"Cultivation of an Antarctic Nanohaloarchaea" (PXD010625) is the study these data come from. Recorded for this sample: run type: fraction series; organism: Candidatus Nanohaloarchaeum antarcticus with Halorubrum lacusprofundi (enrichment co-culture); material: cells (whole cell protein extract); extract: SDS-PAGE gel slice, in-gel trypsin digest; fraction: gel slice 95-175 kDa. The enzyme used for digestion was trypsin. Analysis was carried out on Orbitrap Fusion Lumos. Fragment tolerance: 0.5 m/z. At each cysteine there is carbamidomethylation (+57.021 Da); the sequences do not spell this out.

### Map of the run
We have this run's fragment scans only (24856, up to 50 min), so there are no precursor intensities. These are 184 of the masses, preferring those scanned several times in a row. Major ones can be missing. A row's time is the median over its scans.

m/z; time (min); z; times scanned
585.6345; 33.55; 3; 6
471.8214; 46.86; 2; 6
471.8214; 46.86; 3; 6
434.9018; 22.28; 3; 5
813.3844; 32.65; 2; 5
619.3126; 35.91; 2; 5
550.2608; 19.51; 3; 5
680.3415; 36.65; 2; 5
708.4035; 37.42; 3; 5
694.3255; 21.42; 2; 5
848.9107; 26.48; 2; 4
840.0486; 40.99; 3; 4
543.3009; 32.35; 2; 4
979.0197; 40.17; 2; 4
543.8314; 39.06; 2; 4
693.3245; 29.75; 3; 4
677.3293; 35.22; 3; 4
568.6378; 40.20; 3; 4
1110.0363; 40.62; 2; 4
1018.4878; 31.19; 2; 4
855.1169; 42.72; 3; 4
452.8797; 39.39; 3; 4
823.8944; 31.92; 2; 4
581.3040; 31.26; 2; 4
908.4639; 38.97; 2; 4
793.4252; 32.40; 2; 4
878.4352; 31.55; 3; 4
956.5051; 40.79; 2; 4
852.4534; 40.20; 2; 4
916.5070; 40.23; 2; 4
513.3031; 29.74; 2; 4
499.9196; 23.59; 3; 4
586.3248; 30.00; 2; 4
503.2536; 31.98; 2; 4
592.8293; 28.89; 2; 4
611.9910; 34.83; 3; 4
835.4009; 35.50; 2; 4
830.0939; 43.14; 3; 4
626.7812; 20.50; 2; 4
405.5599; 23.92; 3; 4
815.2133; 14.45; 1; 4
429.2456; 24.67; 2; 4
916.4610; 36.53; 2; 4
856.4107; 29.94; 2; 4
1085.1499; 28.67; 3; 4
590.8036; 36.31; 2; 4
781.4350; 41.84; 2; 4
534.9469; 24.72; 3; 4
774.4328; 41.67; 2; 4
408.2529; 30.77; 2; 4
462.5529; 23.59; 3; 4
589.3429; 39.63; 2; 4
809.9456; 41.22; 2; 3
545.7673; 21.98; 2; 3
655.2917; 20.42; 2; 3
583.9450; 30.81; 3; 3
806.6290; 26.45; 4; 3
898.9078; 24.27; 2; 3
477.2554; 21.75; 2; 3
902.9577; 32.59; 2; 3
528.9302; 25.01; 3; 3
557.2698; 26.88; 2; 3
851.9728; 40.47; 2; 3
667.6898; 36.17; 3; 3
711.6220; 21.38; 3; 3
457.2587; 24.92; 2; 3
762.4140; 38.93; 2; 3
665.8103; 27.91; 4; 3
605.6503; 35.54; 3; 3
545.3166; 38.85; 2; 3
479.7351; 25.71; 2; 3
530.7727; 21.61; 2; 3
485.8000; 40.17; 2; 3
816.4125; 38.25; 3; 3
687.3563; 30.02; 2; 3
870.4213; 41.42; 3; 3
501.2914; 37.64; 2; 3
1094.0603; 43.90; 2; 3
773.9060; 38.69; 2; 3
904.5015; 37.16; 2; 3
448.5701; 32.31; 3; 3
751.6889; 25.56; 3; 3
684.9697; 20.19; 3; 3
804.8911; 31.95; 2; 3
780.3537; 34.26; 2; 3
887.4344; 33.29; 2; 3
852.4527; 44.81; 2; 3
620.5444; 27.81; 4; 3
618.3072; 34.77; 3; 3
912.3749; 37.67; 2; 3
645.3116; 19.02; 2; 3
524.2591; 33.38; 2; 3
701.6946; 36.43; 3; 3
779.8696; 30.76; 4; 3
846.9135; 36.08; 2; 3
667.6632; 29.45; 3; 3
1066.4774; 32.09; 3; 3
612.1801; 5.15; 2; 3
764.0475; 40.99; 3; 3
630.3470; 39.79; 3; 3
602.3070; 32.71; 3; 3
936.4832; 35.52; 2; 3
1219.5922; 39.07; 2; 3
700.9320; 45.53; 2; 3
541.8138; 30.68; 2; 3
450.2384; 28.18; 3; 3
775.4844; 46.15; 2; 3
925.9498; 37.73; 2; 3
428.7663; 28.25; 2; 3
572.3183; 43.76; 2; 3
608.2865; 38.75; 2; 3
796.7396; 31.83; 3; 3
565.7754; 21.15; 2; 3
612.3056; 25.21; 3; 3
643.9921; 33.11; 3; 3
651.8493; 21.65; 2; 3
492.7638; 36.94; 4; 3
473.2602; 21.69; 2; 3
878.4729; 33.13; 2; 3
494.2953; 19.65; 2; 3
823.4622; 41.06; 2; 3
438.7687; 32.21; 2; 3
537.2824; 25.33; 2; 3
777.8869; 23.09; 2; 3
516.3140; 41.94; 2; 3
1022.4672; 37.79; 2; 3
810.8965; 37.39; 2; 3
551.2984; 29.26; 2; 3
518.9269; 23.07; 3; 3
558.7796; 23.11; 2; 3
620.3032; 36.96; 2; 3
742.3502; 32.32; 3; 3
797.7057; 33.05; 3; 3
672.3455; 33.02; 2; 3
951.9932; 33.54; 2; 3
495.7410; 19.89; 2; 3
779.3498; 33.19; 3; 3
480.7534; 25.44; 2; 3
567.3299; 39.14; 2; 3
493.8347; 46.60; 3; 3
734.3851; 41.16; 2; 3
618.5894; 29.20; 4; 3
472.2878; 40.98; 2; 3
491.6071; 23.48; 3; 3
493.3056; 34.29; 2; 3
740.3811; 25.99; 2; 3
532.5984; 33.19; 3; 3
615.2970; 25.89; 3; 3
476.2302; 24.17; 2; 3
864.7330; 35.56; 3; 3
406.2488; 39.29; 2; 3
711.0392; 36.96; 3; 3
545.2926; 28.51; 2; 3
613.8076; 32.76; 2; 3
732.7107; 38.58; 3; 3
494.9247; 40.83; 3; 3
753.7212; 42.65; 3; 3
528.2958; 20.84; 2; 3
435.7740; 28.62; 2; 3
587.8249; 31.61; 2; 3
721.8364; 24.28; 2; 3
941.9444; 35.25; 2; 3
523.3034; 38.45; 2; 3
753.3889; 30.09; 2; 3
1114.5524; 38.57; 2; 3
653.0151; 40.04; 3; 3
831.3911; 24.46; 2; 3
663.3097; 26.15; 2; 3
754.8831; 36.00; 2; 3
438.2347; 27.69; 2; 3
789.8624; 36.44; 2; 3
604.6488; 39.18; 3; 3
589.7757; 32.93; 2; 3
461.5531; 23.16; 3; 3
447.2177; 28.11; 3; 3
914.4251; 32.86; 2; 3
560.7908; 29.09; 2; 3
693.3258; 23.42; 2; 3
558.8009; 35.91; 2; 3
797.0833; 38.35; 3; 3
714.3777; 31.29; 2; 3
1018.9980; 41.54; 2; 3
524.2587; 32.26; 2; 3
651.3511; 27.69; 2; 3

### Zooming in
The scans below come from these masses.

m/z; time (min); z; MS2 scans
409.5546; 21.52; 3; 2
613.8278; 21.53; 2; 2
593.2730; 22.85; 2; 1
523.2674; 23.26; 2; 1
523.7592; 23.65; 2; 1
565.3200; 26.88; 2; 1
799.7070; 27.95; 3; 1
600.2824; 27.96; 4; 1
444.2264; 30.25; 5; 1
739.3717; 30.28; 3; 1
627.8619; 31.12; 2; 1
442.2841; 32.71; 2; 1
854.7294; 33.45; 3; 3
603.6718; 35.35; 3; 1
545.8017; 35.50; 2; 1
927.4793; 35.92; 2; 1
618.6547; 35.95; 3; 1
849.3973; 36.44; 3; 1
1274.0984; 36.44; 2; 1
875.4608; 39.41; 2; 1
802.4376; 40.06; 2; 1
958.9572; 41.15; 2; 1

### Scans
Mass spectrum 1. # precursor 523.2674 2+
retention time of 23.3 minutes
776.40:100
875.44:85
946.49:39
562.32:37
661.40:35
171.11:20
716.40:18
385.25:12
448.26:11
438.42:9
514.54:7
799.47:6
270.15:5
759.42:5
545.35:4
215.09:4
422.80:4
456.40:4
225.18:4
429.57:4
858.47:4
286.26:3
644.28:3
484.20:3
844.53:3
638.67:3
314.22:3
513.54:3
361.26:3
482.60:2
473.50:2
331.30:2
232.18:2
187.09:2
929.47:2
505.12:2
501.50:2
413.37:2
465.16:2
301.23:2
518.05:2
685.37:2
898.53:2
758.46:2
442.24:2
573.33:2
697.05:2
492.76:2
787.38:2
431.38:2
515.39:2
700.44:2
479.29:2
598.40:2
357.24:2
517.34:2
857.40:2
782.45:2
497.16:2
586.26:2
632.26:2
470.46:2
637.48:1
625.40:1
Top hit: VAVDVNSEGR (prob. 99%)
Matched peaks:
776.40 → y7
875.44 → y8
946.49 → y9
562.32 → y5
661.40 → y6
171.11 → b2
385.25 → b4
448.26 → y4
438.42 → y8^2+
270.15 → b3
759.42 → y7-NH3
545.35 → y5-NH3
215.09 → y2-NH3
456.40 → a5
858.47 → y8-NH3
644.28 → y6-NH3
484.20 → b5
361.26 → y3
331.30 → y6^2+
232.18 → y2
929.47 → y9-NH3

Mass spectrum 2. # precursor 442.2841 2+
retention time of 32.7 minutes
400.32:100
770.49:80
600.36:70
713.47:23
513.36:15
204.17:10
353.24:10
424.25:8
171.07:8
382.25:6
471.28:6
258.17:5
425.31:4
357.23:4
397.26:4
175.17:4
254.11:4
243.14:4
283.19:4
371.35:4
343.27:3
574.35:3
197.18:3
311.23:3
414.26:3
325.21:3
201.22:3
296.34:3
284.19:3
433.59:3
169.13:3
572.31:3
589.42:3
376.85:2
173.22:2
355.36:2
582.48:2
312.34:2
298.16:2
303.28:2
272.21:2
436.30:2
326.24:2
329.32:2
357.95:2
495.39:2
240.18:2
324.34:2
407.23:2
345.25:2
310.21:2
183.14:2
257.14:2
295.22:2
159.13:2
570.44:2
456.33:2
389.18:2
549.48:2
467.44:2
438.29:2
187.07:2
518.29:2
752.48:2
Top hit: LGISIPVGK (prob. 99%)
Matched peaks:
400.32 → y4
770.49 → y8
600.36 → y6
713.47 → y7
513.36 → y5
204.17 → y2
353.24 → b4-H2O
171.07 → b2
371.35 → b4
343.27 → a4
303.28 → y3
495.39 → y5-H2O

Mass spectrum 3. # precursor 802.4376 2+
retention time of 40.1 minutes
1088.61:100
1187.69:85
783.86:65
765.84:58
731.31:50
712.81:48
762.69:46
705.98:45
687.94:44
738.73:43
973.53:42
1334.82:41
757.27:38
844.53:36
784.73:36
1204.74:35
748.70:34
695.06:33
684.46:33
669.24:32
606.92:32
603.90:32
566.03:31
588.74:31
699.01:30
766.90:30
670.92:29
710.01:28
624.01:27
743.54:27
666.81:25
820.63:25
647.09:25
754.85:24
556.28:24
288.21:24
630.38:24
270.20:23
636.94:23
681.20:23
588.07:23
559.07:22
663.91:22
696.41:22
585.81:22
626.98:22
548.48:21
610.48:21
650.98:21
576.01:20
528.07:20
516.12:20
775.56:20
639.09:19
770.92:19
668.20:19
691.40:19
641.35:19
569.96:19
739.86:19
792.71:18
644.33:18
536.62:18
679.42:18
Top hit: GVLFVDEINTLDIR (prob. 99%)
Matched peaks:
1088.61 → y9
1187.69 → y10
731.31 → y6
973.53 → y8
1334.82 → y11
844.53 → y7
288.21 → y2
270.20 → b3

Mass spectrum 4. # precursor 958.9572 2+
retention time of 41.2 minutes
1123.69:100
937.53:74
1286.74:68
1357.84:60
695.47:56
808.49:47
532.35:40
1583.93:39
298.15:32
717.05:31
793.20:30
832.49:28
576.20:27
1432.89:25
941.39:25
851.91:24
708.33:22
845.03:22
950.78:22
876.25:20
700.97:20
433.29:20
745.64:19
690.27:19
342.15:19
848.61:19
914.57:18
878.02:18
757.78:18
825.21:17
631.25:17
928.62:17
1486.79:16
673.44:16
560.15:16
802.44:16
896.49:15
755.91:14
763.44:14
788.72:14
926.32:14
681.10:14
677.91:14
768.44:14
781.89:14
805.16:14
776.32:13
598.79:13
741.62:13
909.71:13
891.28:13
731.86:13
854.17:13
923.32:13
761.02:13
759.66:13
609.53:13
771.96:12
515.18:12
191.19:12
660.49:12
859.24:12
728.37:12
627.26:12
Top hit: AFDPEAYWELYGNLTK (prob. 99%)
Matched peaks:
1123.69 → y9
937.53 → y8
1286.74 → y10
1357.84 → y11
695.47 → y6
808.49 → y7
532.35 → y5
1583.93 → y13
631.25 → b6
1486.79 → y12
776.32 → b7-H2O
191.19 → a2

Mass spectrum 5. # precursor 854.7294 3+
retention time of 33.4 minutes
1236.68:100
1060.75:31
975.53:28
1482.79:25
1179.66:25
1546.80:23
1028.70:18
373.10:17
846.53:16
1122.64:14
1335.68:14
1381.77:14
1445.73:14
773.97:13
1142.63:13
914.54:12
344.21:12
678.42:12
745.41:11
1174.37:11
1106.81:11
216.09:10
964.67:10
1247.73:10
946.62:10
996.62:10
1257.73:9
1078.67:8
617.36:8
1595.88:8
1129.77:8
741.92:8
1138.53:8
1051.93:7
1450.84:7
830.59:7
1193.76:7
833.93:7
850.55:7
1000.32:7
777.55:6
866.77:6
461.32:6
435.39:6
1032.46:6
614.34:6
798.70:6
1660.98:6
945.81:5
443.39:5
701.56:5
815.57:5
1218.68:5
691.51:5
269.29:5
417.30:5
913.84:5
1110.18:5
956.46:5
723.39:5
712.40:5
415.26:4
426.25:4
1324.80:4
Top hit: NTAGVGATCAITGMDLDHVQDLM[+15.9949]R (prob. 99%)
Matched peaks:
1060.75 → y19^2+
1546.80 → y13
1445.73 → y12
773.97 → y13^2+
1142.63 → y9
914.54 → y7
344.21 → b4
678.42 → y5
1174.37 → y22^2+
216.09 → b2
996.62 → y17^2+
1257.73 → y10
1129.77 → y21-H2O^2+
1138.53 → y21^2+
830.59 → y14^2+
777.55 → y6
435.39 → y3
443.39 → b5
417.30 → y3-H2O
1110.18 → y20^2+
723.39 → y12^2+
415.26 → a5
426.25 → b5-NH3

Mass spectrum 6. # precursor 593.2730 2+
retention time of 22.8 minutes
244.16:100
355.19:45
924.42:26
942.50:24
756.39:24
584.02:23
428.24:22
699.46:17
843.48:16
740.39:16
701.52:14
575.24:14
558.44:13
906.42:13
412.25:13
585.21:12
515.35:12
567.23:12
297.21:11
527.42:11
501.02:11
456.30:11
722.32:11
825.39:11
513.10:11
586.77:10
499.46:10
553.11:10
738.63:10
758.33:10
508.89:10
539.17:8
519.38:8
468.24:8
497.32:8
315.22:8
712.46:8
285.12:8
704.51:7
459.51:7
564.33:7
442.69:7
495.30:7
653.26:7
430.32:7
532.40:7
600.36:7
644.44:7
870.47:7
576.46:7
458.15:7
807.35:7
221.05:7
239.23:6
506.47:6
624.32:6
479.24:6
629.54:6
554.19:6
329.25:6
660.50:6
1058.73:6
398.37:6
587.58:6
Top hit: EGGVSGPSSPSPQ (prob. 99%)
Matched peaks:
244.16 → y2 or b3
924.42 → b11-H2O
942.50 → y10 or b11
756.39 → y8
428.24 → y4
699.46 → y7
843.48 → y9
740.39 → b9-H2O
412.25 → b5-H2O
515.35 → y5
825.39 → y9-H2O
758.33 → b9
497.32 → y5-H2O
315.22 → a4
653.26 → b8-H2O
430.32 → b5

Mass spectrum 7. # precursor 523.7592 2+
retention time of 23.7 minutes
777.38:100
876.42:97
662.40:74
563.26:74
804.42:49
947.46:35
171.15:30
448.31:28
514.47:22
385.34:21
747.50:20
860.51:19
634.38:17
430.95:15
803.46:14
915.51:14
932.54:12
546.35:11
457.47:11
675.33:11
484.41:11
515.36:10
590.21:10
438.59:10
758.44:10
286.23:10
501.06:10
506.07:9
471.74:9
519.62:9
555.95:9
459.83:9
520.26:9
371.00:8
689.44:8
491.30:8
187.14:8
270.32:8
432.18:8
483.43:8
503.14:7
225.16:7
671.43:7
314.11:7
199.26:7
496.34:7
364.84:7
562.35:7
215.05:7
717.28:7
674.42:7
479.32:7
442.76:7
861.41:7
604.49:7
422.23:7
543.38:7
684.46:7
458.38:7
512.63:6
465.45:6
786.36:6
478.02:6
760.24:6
Relative to scan 1, the neutral mass is about 0.98 Da heavier. Shared peaks include that scan's b2, b3, b4, b5 and y4.
Top hit: VAVDVN[+0.9840]SEGR (prob. 98%)
Matched peaks:
777.38 → y7
876.42 → y8
662.40 → y6
563.26 → y5
947.46 → y9
171.15 → b2
448.31 → y4
385.34 → b4
484.41 → b5
270.32 → b3
215.05 → y2-NH3

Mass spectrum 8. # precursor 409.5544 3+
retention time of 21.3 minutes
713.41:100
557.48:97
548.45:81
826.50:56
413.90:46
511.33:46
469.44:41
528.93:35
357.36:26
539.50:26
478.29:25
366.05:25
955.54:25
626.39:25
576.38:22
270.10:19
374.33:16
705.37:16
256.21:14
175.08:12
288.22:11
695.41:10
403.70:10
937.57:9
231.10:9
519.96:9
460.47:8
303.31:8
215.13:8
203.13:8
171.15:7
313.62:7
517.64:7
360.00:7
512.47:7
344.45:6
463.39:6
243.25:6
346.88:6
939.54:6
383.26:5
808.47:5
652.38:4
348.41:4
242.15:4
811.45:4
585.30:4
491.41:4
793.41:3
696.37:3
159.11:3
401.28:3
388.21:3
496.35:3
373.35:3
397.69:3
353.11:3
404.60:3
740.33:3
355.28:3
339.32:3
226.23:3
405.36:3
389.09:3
Top hit: LGTELSDHAKR (prob. 99%)
Matched peaks:
713.41 → y6
557.48 → y10^2+
548.45 → y10-H2O^2+
826.50 → y7
413.90 → y7^2+
511.33 → y4
469.44 → y8-H2O^2+
528.93 → y9^2+
357.36 → y6^2+
478.29 → y8^2+
955.54 → y8
626.39 → y5
374.33 → y3
256.21 → y4^2+
175.08 → y1
695.41 → y6-H2O
403.70 → p-H2O^3+
937.57 → y8-H2O
519.96 → y9-H2O^2+
303.31 → y2
171.15 → b2
512.47 → y4 M+1
383.26 → b4-H2O
808.47 → y7-H2O
401.28 → b4
496.35 → b5-H2O

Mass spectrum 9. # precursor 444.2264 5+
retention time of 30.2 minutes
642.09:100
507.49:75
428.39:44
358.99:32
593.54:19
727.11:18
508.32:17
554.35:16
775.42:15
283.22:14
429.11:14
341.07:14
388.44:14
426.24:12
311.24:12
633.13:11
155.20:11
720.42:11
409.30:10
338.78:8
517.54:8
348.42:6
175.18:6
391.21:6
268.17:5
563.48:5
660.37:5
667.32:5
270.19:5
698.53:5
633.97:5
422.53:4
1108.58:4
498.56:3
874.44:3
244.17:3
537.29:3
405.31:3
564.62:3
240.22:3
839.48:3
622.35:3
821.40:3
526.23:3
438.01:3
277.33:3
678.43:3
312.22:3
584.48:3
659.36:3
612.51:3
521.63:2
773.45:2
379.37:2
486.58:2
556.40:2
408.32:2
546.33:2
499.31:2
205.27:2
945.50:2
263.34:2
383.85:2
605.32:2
Top hit: YFDQLPGIPGDHRPDVPHR as its M+1 isotope (prob. 99%)
Matched peaks:
642.09 → y11^2+
507.49 → b9-H2O^2+ or y8^2+
428.39 → y11^3+
593.54 → y10^2+ or b11-H2O^2+
727.11 → y13^2+
508.32 → y4
554.35 → b4
775.42 → y14^2+
283.22 → a2
426.24 → b3
311.24 → b2
720.42 → y6
409.30 → y3
175.18 → y1
667.32 → b5
698.53 → y12^2+
537.29 → b4-NH3
821.40 → b7

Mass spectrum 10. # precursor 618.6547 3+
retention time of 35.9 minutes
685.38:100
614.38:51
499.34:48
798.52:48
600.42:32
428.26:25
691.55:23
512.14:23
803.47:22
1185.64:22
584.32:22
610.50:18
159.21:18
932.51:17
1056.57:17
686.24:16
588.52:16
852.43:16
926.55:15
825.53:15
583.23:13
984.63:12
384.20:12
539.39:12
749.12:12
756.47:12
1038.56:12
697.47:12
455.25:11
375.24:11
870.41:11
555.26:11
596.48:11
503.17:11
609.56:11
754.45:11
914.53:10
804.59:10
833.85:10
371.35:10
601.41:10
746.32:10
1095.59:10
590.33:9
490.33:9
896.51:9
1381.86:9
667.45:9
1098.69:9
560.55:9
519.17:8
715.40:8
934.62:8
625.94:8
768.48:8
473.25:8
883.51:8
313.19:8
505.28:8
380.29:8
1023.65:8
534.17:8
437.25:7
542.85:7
Top hit: AASATAPVSNWLADAGPVR (prob. 99%)
Matched peaks:
685.38 → y7
614.38 → y6
499.34 → y5
798.52 → y8
428.26 → y4
691.55 → y13^2+
1185.64 → y11
159.21 → Imm-W
1056.57 → b11
686.24 → y7 M+1
852.43 → b10-H2O
984.63 → y9
384.20 → b5-H2O
756.47 → b9
1038.56 → b11-H2O
455.25 → b6-H2O
870.41 → b10
371.35 → y3
1381.86 → y13
667.45 → y7-H2O
1098.69 → y10
768.48 → y15-H2O^2+
473.25 → b6

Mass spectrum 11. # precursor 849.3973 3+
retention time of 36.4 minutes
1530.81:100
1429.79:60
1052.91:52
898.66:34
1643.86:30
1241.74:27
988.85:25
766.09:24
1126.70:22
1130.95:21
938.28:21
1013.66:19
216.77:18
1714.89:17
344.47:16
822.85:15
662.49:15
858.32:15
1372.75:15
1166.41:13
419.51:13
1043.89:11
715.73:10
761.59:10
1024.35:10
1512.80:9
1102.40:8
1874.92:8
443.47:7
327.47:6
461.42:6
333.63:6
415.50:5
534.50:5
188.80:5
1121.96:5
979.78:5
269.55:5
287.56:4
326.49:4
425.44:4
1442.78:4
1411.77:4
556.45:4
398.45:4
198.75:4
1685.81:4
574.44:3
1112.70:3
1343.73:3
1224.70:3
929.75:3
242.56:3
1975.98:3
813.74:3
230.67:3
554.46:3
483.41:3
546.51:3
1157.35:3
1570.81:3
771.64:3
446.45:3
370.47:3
Against scan 5, this peptide measures about 16.00 Da lighter. Shared peaks include that scan's b4 and b5. Moved by the same mass: that scan's y3 to 419.51, y5 to 662.49, y6 to 761.59, y7 to 898.66, y9 to 1126.70.
Top hit: NTAGVGATCAITGMDLDHVQDLMR (prob. 99%)
Matched peaks:
1530.81 → y13
1429.79 → y12
1052.91 → y19^2+
898.66 → y7
1643.86 → y14
1241.74 → y10
988.85 → y17^2+
766.09 → y13^2+
1126.70 → y9
1130.95 → y21^2+
938.28 → y16^2+
1013.66 → y8
1714.89 → y15
344.47 → b4
822.85 → y14^2+
662.49 → y5
858.32 → y15^2+
1372.75 → y11
1166.41 → y22^2+
419.51 → y3
1043.89 → y19-H2O^2+
715.73 → y12^2+
761.59 → y6
1024.35 → y18^2+
1512.80 → y13-H2O
1102.40 → y20^2+
1874.92 → y16
443.47 → b5
534.50 → y4
979.78 → y17-H2O^2+
425.44 → b5-H2O
1411.77 → y12-H2O
1224.70 → y10-NH3
1975.98 → y17
813.74 → y14-H2O^2+
554.46 → b7-NH3
483.41 → b6-NH3
1157.35 → y22-H2O^2+

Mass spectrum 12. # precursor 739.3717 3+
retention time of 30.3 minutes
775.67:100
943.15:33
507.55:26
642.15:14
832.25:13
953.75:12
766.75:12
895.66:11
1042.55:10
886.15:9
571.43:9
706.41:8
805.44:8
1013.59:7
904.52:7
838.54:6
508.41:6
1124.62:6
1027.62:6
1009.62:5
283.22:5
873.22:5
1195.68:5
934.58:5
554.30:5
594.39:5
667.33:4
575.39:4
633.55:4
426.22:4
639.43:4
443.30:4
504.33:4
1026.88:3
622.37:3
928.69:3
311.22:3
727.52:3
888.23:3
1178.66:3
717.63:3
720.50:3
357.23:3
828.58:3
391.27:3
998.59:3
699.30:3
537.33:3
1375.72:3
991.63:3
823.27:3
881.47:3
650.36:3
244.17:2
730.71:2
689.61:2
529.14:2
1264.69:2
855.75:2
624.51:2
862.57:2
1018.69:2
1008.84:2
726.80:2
Top hit: YFDQLPGIPGDHRPDVPHR (prob. 99%)
Matched peaks:
775.67 → y14^2+
507.55 → y8^2+ or b9-H2O^2+
642.15 → y11^2+
832.25 → y15^2+
953.75 → y17^2+
766.75 → y14-H2O^2+
895.66 → b16-H2O^2+
904.52 → b16^2+
283.22 → a2
934.58 → b8
554.30 → b4
667.33 → b5
426.22 → b3
311.22 → b2
720.50 → y6
391.27 → y3-H2O
537.33 → b4-NH3
650.36 → b5-NH3

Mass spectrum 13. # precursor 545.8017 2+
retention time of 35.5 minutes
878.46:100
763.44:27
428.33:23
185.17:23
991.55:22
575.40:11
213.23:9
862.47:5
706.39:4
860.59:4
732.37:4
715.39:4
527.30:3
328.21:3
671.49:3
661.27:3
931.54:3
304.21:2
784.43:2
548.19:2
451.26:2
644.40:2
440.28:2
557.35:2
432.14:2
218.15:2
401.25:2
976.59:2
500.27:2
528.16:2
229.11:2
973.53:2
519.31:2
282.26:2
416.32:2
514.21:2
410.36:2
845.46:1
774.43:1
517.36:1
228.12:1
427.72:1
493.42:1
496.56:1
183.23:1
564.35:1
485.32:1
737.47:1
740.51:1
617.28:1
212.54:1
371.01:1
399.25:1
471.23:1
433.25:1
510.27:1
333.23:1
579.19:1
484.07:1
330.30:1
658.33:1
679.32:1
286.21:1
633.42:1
Top hit: VLDGMFPIAK (prob. 99%)
Matched peaks:
878.46 → y8
763.44 → y7
428.33 → y4
185.17 → a2
991.55 → y9
575.40 → y5
213.23 → b2
706.39 → y6
860.59 → y8-H2O
732.37 → a7
328.21 → b3
557.35 → y5-H2O

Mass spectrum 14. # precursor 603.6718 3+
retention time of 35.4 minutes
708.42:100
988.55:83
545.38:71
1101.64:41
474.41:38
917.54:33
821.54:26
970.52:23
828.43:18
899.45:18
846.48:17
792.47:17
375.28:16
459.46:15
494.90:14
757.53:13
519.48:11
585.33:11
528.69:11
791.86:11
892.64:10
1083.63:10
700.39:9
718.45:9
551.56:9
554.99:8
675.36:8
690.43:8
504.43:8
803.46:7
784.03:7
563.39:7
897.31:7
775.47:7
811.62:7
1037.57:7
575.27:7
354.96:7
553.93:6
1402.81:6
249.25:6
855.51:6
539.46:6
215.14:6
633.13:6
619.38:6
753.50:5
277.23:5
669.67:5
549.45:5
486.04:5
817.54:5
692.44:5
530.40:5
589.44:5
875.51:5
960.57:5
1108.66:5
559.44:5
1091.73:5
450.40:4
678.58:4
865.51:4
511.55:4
Top hit: ELAPHAVGAAALYAVVTR (prob. 99%)
Matched peaks:
708.42 → y6
988.55 → b11
545.38 → y5
1101.64 → b12
474.41 → y4
917.54 → b10
821.54 → y7
970.52 → b11-H2O
828.43 → b9-H2O
899.45 → b10-H2O
846.48 → b9
375.28 → y3
459.46 → b10^2+
494.90 → b11^2+
757.53 → b8-H2O
892.64 → y8
1083.63 → b12-H2O
700.39 → b7-H2O or y14^2+
718.45 → b7
551.56 → b12^2+
554.99 → y17-H2O^3+ or y17-NH3^3+
803.46 → y7-H2O
784.03 → y16^2+
775.47 → b8
215.14 → a2
619.38 → b6
530.40 → b5-H2O
875.51 → y8-NH3
1091.73 → y11
450.40 → b10-H2O^2+

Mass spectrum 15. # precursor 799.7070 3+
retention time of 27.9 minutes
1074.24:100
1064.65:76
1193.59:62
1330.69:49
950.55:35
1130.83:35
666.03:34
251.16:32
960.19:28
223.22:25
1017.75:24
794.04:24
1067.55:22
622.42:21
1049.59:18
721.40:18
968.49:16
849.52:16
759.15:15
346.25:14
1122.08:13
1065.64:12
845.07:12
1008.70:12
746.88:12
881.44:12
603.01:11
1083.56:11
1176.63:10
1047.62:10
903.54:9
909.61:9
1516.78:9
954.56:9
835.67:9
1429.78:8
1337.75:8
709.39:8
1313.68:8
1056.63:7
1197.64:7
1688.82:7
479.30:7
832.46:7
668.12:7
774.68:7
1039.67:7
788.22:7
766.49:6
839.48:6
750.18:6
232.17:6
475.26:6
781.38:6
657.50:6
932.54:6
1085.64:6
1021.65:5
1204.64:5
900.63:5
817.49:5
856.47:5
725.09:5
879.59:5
Top hit: HLLDTEGDSVHENTQVFNEGR (prob. 99%)
Matched peaks:
1074.24 → y19^2+
1064.65 → y9
1193.59 → y10
1330.69 → y11
950.55 → y8
1130.83 → y20^2+
666.03 → y11^2+
251.16 → b2
960.19 → y17^2+
223.22 → a2
1017.75 → y18^2+
794.04 → p-H2O^3+
1067.55 → b10
622.42 → y5
1049.59 → b10-H2O
721.40 → y6
968.49 → b9
849.52 → y7
759.15 → y13^2+
346.25 → b3-H2O
1065.64 → y9 M+1
845.07 → y15^2+
1008.70 → y18-H2O^2+
881.44 → b8
603.01 → b11^2+
1083.56 → b19^2+
1176.63 → y10-NH3 or a11
1047.62 → y9-NH3
909.61 → y16^2+
1516.78 → y13
1429.78 → y12
709.39 → b6
1313.68 → y11-NH3
1688.82 → y15
479.30 → b4
832.46 → y7-NH3
766.49 → b7
232.17 → y2
475.26 → y4
932.54 → y8-H2O
1204.64 → b11
900.63 → y16-H2O^2+
879.59 → b16-H2O^2+

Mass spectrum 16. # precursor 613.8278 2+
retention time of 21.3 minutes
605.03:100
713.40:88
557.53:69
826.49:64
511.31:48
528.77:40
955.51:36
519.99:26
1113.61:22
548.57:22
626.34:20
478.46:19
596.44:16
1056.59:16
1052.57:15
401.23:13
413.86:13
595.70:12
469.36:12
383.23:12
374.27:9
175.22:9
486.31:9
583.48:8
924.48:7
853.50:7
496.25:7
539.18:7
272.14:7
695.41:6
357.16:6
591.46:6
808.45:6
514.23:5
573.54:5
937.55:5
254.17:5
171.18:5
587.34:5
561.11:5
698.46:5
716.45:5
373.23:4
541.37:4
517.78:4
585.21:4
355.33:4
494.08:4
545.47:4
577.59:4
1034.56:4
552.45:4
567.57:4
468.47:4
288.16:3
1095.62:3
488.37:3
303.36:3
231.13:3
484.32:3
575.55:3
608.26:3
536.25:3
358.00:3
The same neutral mass as scan 8, in a different charge state and at about the same time. Recurring here: scan 8's y5, y6, y7, y7^2+, y8, y8^2+, y9^2+ and y10^2+.
Top hit: LGTELSDHAKR (prob. 99%)
Matched peaks:
605.03 → p-H2O^2+
713.40 → y6
557.53 → y10^2+
826.49 → y7
511.31 → y4
528.77 → y9^2+
955.51 → y8
519.99 → y9-H2O^2+
1113.61 → y10
626.34 → y5
478.46 → y8^2+
1056.59 → y9
1052.57 → b10
401.23 → b4
413.86 → y7^2+
469.36 → y8-H2O^2+
383.23 → b4-H2O
374.27 → y3
175.22 → y1
486.31 → a5
583.48 → b6-H2O
924.48 → b9
853.50 → b8
496.25 → b5-H2O
272.14 → b3
695.41 → y6-H2O
808.45 → y7-H2O
514.23 → b5
937.55 → y8-H2O
254.17 → b3-H2O
171.18 → b2
698.46 → b7-H2O
716.45 → b7
373.23 → a4
1034.56 → b10-H2O
1095.62 → y10-H2O
303.36 → y2
608.26 → y5-H2O

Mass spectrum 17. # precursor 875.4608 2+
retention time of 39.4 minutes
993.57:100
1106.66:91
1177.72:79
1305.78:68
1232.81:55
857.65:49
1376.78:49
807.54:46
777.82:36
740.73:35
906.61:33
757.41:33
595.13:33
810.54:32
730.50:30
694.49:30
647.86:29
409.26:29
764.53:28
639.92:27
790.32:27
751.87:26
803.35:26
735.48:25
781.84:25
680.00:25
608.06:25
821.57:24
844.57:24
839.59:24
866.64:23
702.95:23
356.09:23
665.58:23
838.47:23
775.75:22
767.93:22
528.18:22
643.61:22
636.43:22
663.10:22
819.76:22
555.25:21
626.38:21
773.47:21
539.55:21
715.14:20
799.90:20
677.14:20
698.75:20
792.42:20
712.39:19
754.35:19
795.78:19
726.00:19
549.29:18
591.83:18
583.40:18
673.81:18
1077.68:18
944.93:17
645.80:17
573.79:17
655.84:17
Top hit: SAGGTAQALSVLVADYAR (prob. 99%)
Matched peaks:
993.57 → y9
1106.66 → y10
1177.72 → y11
1305.78 → y12
1376.78 → y13
807.54 → y7
906.61 → y8
757.41 → b9
595.13 → y5
694.49 → y6
409.26 → y3
844.57 → b10
866.64 → p-H2O^2+
767.93 → y15^2+
555.25 → b7-H2O
626.38 → b8-H2O

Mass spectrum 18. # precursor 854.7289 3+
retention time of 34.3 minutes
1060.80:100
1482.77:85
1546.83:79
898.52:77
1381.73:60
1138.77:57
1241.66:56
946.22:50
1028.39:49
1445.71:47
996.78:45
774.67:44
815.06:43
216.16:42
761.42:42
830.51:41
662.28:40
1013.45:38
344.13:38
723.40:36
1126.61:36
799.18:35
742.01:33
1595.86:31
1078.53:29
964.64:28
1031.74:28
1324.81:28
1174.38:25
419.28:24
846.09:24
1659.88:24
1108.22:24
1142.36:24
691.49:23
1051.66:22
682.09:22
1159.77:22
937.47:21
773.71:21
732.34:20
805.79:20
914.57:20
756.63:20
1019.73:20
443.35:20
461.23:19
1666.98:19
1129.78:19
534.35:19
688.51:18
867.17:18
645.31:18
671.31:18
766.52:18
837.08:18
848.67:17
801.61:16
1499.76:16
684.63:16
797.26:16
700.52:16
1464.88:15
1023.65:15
Same precursor as scan 5. A modification may sit on another residue here, which would move the fragments between the two sites. The peaks in common include that scan's y12^2+, y13, y13^2+, y14^2+, y17^2+, y19^2+, y21^2+ and y22^2+.
Top hit: NTAGVGATCAITGM[+15.9949]DLDHVQDLMR (prob. 99%)
Matched peaks:
1060.80 → y19^2+
1546.83 → y13
898.52 → y7
1138.77 → y21^2+
1241.66 → y10
946.22 → y16^2+
1445.71 → y12
996.78 → y17^2+
216.16 → b2
761.42 → y6
830.51 → y14^2+
662.28 → y5
1013.45 → y8
344.13 → b4
723.40 → y12^2+
1126.61 → y9
1174.38 → y22^2+
419.28 → y3
1659.88 → y14
1051.66 → y19-H2O^2+
773.71 → y13^2+
443.35 → b5
534.35 → y4
688.51 → y18^3+
645.31 → y5-NH3
766.52 → b16-H2O^2+

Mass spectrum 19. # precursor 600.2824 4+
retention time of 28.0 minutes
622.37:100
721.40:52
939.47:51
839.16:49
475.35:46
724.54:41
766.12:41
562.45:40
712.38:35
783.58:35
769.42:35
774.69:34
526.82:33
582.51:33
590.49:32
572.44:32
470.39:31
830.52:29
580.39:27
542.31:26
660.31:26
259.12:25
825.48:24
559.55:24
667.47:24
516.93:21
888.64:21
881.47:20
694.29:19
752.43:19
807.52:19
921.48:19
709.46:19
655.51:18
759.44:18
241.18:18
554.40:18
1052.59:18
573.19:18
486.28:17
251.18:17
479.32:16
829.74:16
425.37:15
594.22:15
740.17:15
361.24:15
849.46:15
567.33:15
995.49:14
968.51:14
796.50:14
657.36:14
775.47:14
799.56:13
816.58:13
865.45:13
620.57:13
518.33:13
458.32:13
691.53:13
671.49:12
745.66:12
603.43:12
Top hit: HLLDTEGDSVHENTQVFNEGR as its M+1 isotope (prob. 99%)
Matched peaks:
622.37 → y5
721.40 → y6
839.16 → b15^2+
475.35 → y4
724.54 → b13^2+
766.12 → b14-H2O^2+
774.69 → b14^2+
580.39 → b5
667.47 → b12^2+
888.64 → b16^2+
881.47 → b8
709.46 → b6
251.18 → b2
479.32 → b4
425.37 → y7^2+
361.24 → y3
849.46 → y7
968.51 → b9
816.58 → y14^2+

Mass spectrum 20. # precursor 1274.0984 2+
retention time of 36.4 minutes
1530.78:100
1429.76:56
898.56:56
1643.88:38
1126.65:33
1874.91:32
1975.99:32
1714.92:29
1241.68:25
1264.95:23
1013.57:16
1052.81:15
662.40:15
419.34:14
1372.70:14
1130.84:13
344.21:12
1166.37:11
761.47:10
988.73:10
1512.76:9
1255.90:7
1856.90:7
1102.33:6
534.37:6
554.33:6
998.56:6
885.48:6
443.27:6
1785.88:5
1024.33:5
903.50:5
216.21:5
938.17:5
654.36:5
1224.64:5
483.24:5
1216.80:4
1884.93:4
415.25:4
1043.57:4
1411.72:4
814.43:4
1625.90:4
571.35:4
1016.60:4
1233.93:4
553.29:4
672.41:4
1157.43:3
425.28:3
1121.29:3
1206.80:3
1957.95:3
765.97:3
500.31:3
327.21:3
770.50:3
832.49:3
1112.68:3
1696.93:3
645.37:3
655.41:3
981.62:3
Top hit: NTAGVGATCAITGMDLDHVQDLMR as its M+1 isotope (prob. 99%)
Matched peaks:
1530.78 → y13
1429.76 → y12
898.56 → y7
1643.88 → y14
1126.65 → y9
1874.91 → y16
1975.99 → y17
1714.92 → y15
1241.68 → y10
1264.95 → p-H2O^2+
1013.57 → y8
1052.81 → y19^2+
662.40 → y5
419.34 → y3
1372.70 → y11
1130.84 → y21^2+
344.21 → b4
1166.37 → y22^2+
761.47 → y6
988.73 → y17^2+
1512.76 → y13-H2O
1102.33 → y20^2+
534.37 → y4
554.33 → b7-NH3
998.56 → b11-H2O
885.48 → b10-H2O
443.27 → b5
1785.88 → b18
903.50 → b10
216.21 → b2
938.17 → y16^2+
654.36 → b8-H2O
1224.64 → y10-NH3
483.24 → b6-NH3
1216.80 → y23^2+
1884.93 → b19
415.25 → a5
1043.57 → y19-H2O^2+
1411.72 → y12-H2O
814.43 → b9-H2O
1625.90 → y14-H2O
571.35 → b7
1016.60 → b11
553.29 → b7-H2O
672.41 → b8
425.28 → b5-H2O
1957.95 → y17-H2O
765.97 → y13^2+
500.31 → b6
327.21 → b4-NH3
832.49 → b9
1696.93 → y15-H2O
645.37 → y5-NH3

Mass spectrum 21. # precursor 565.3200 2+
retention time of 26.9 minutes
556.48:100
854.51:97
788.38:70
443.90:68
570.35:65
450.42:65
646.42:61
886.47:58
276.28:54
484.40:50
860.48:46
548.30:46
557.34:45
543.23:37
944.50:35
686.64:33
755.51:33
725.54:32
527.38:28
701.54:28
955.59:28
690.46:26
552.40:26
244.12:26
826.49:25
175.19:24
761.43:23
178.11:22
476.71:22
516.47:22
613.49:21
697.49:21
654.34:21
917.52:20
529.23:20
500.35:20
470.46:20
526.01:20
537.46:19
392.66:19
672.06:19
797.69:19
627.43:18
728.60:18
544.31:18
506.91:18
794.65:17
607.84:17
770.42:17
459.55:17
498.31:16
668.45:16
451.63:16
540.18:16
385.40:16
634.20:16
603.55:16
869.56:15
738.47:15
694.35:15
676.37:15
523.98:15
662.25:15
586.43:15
Top hit: LRVDLGAETR (prob. 99%)
Matched peaks:
556.48 → p-H2O^2+
854.51 → b8
646.42 → y6
276.28 → y2
484.40 → b4
860.48 → y8
725.54 → b7
955.59 → b9
826.49 → a8
175.19 → y1
761.43 → y7
697.49 → a7

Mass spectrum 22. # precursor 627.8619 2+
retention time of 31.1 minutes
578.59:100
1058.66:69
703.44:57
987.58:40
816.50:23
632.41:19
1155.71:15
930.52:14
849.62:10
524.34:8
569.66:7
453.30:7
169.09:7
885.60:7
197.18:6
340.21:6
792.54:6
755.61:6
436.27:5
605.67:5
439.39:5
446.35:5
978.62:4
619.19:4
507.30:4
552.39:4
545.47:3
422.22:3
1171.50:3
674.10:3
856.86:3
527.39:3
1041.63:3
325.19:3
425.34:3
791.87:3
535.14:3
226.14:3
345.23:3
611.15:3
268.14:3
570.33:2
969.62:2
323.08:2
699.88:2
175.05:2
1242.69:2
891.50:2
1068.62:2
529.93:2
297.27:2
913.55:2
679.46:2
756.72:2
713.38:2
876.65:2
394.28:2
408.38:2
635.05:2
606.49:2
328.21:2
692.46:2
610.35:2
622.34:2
Top hit: VPAGNIASVTGLR (prob. 99%)
Matched peaks:
578.59 → y12^2+
1058.66 → y11
703.44 → y7
987.58 → y10
816.50 → y8
632.41 → y6
1155.71 → y12
930.52 → y9
524.34 → a6
169.09 → a2
197.18 → b2
792.54 → b9-NH3
439.39 → b5
446.35 → y4
552.39 → b6
545.47 → y5
422.22 → b5-NH3
527.39 → y5-H2O
1041.63 → y11-NH3
325.19 → b4
345.23 → y3
268.14 → b3
969.62 → y10-H2O
175.05 → y1
529.93 → y11^2+

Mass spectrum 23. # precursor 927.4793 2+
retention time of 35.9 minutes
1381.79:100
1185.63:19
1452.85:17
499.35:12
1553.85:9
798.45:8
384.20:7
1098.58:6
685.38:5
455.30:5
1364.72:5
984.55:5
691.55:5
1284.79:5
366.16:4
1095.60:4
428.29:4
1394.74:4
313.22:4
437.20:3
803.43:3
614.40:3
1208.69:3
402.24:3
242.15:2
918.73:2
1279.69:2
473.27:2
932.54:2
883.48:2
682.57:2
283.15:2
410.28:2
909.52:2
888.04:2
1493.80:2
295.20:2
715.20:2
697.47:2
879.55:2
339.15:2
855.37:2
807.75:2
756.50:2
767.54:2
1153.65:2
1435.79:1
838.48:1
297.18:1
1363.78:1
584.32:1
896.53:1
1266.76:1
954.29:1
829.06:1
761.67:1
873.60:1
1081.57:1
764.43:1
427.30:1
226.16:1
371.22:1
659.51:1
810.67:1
Same neutral mass as scan 10, in a different charge state and at about the same time. Shared peaks include that scan's y6, y7, y8, y9, y10, y11, y13 and y13^2+.
Top hit: AASATAPVSNWLADAGPVR (prob. 99%)
Matched peaks:
1381.79 → y13
1185.63 → y11
1452.85 → y14
499.35 → y5
1553.85 → y15
798.45 → y8
384.20 → b5-H2O
1098.58 → y10
685.38 → y7
455.30 → b6-H2O
1364.72 → y13-NH3
984.55 → y9
691.55 → y13^2+
1284.79 → y12
428.29 → y4
614.40 → y6
402.24 → b5
918.73 → p-H2O^2+
473.27 → b6

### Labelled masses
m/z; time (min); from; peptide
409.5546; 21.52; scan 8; LGTELSDHAKR
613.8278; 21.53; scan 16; LGTELSDHAKR
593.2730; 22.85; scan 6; EGGVSGPSSPSPQ
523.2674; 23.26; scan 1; VAVDVNSEGR
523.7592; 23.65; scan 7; VAVDVN[+0.9840]SEGR
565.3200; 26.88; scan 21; LRVDLGAETR
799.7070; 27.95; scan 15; HLLDTEGDSVHENTQVFNEGR
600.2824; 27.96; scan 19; HLLDTEGDSVHENTQVFNEGR as its M+1 isotope
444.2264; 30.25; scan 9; YFDQLPGIPGDHRPDVPHR as its M+1 isotope
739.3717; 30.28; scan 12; YFDQLPGIPGDHRPDVPHR
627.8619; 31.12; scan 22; VPAGNIASVTGLR
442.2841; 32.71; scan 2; LGISIPVGK
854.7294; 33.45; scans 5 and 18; NTAGVGATCAITGM[+15.9949]DLDHVQDLMR
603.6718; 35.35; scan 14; ELAPHAVGAAALYAVVTR
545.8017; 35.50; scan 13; VLDGMFPIAK
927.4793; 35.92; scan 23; AASATAPVSNWLADAGPVR
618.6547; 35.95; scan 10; AASATAPVSNWLADAGPVR
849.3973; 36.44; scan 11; NTAGVGATCAITGMDLDHVQDLMR
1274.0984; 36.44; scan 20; NTAGVGATCAITGMDLDHVQDLMR as its M+1 isotope
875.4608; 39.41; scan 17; SAGGTAQALSVLVADYAR
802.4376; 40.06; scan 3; GVLFVDEINTLDIR
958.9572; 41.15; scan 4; AFDPEAYWELYGNLTK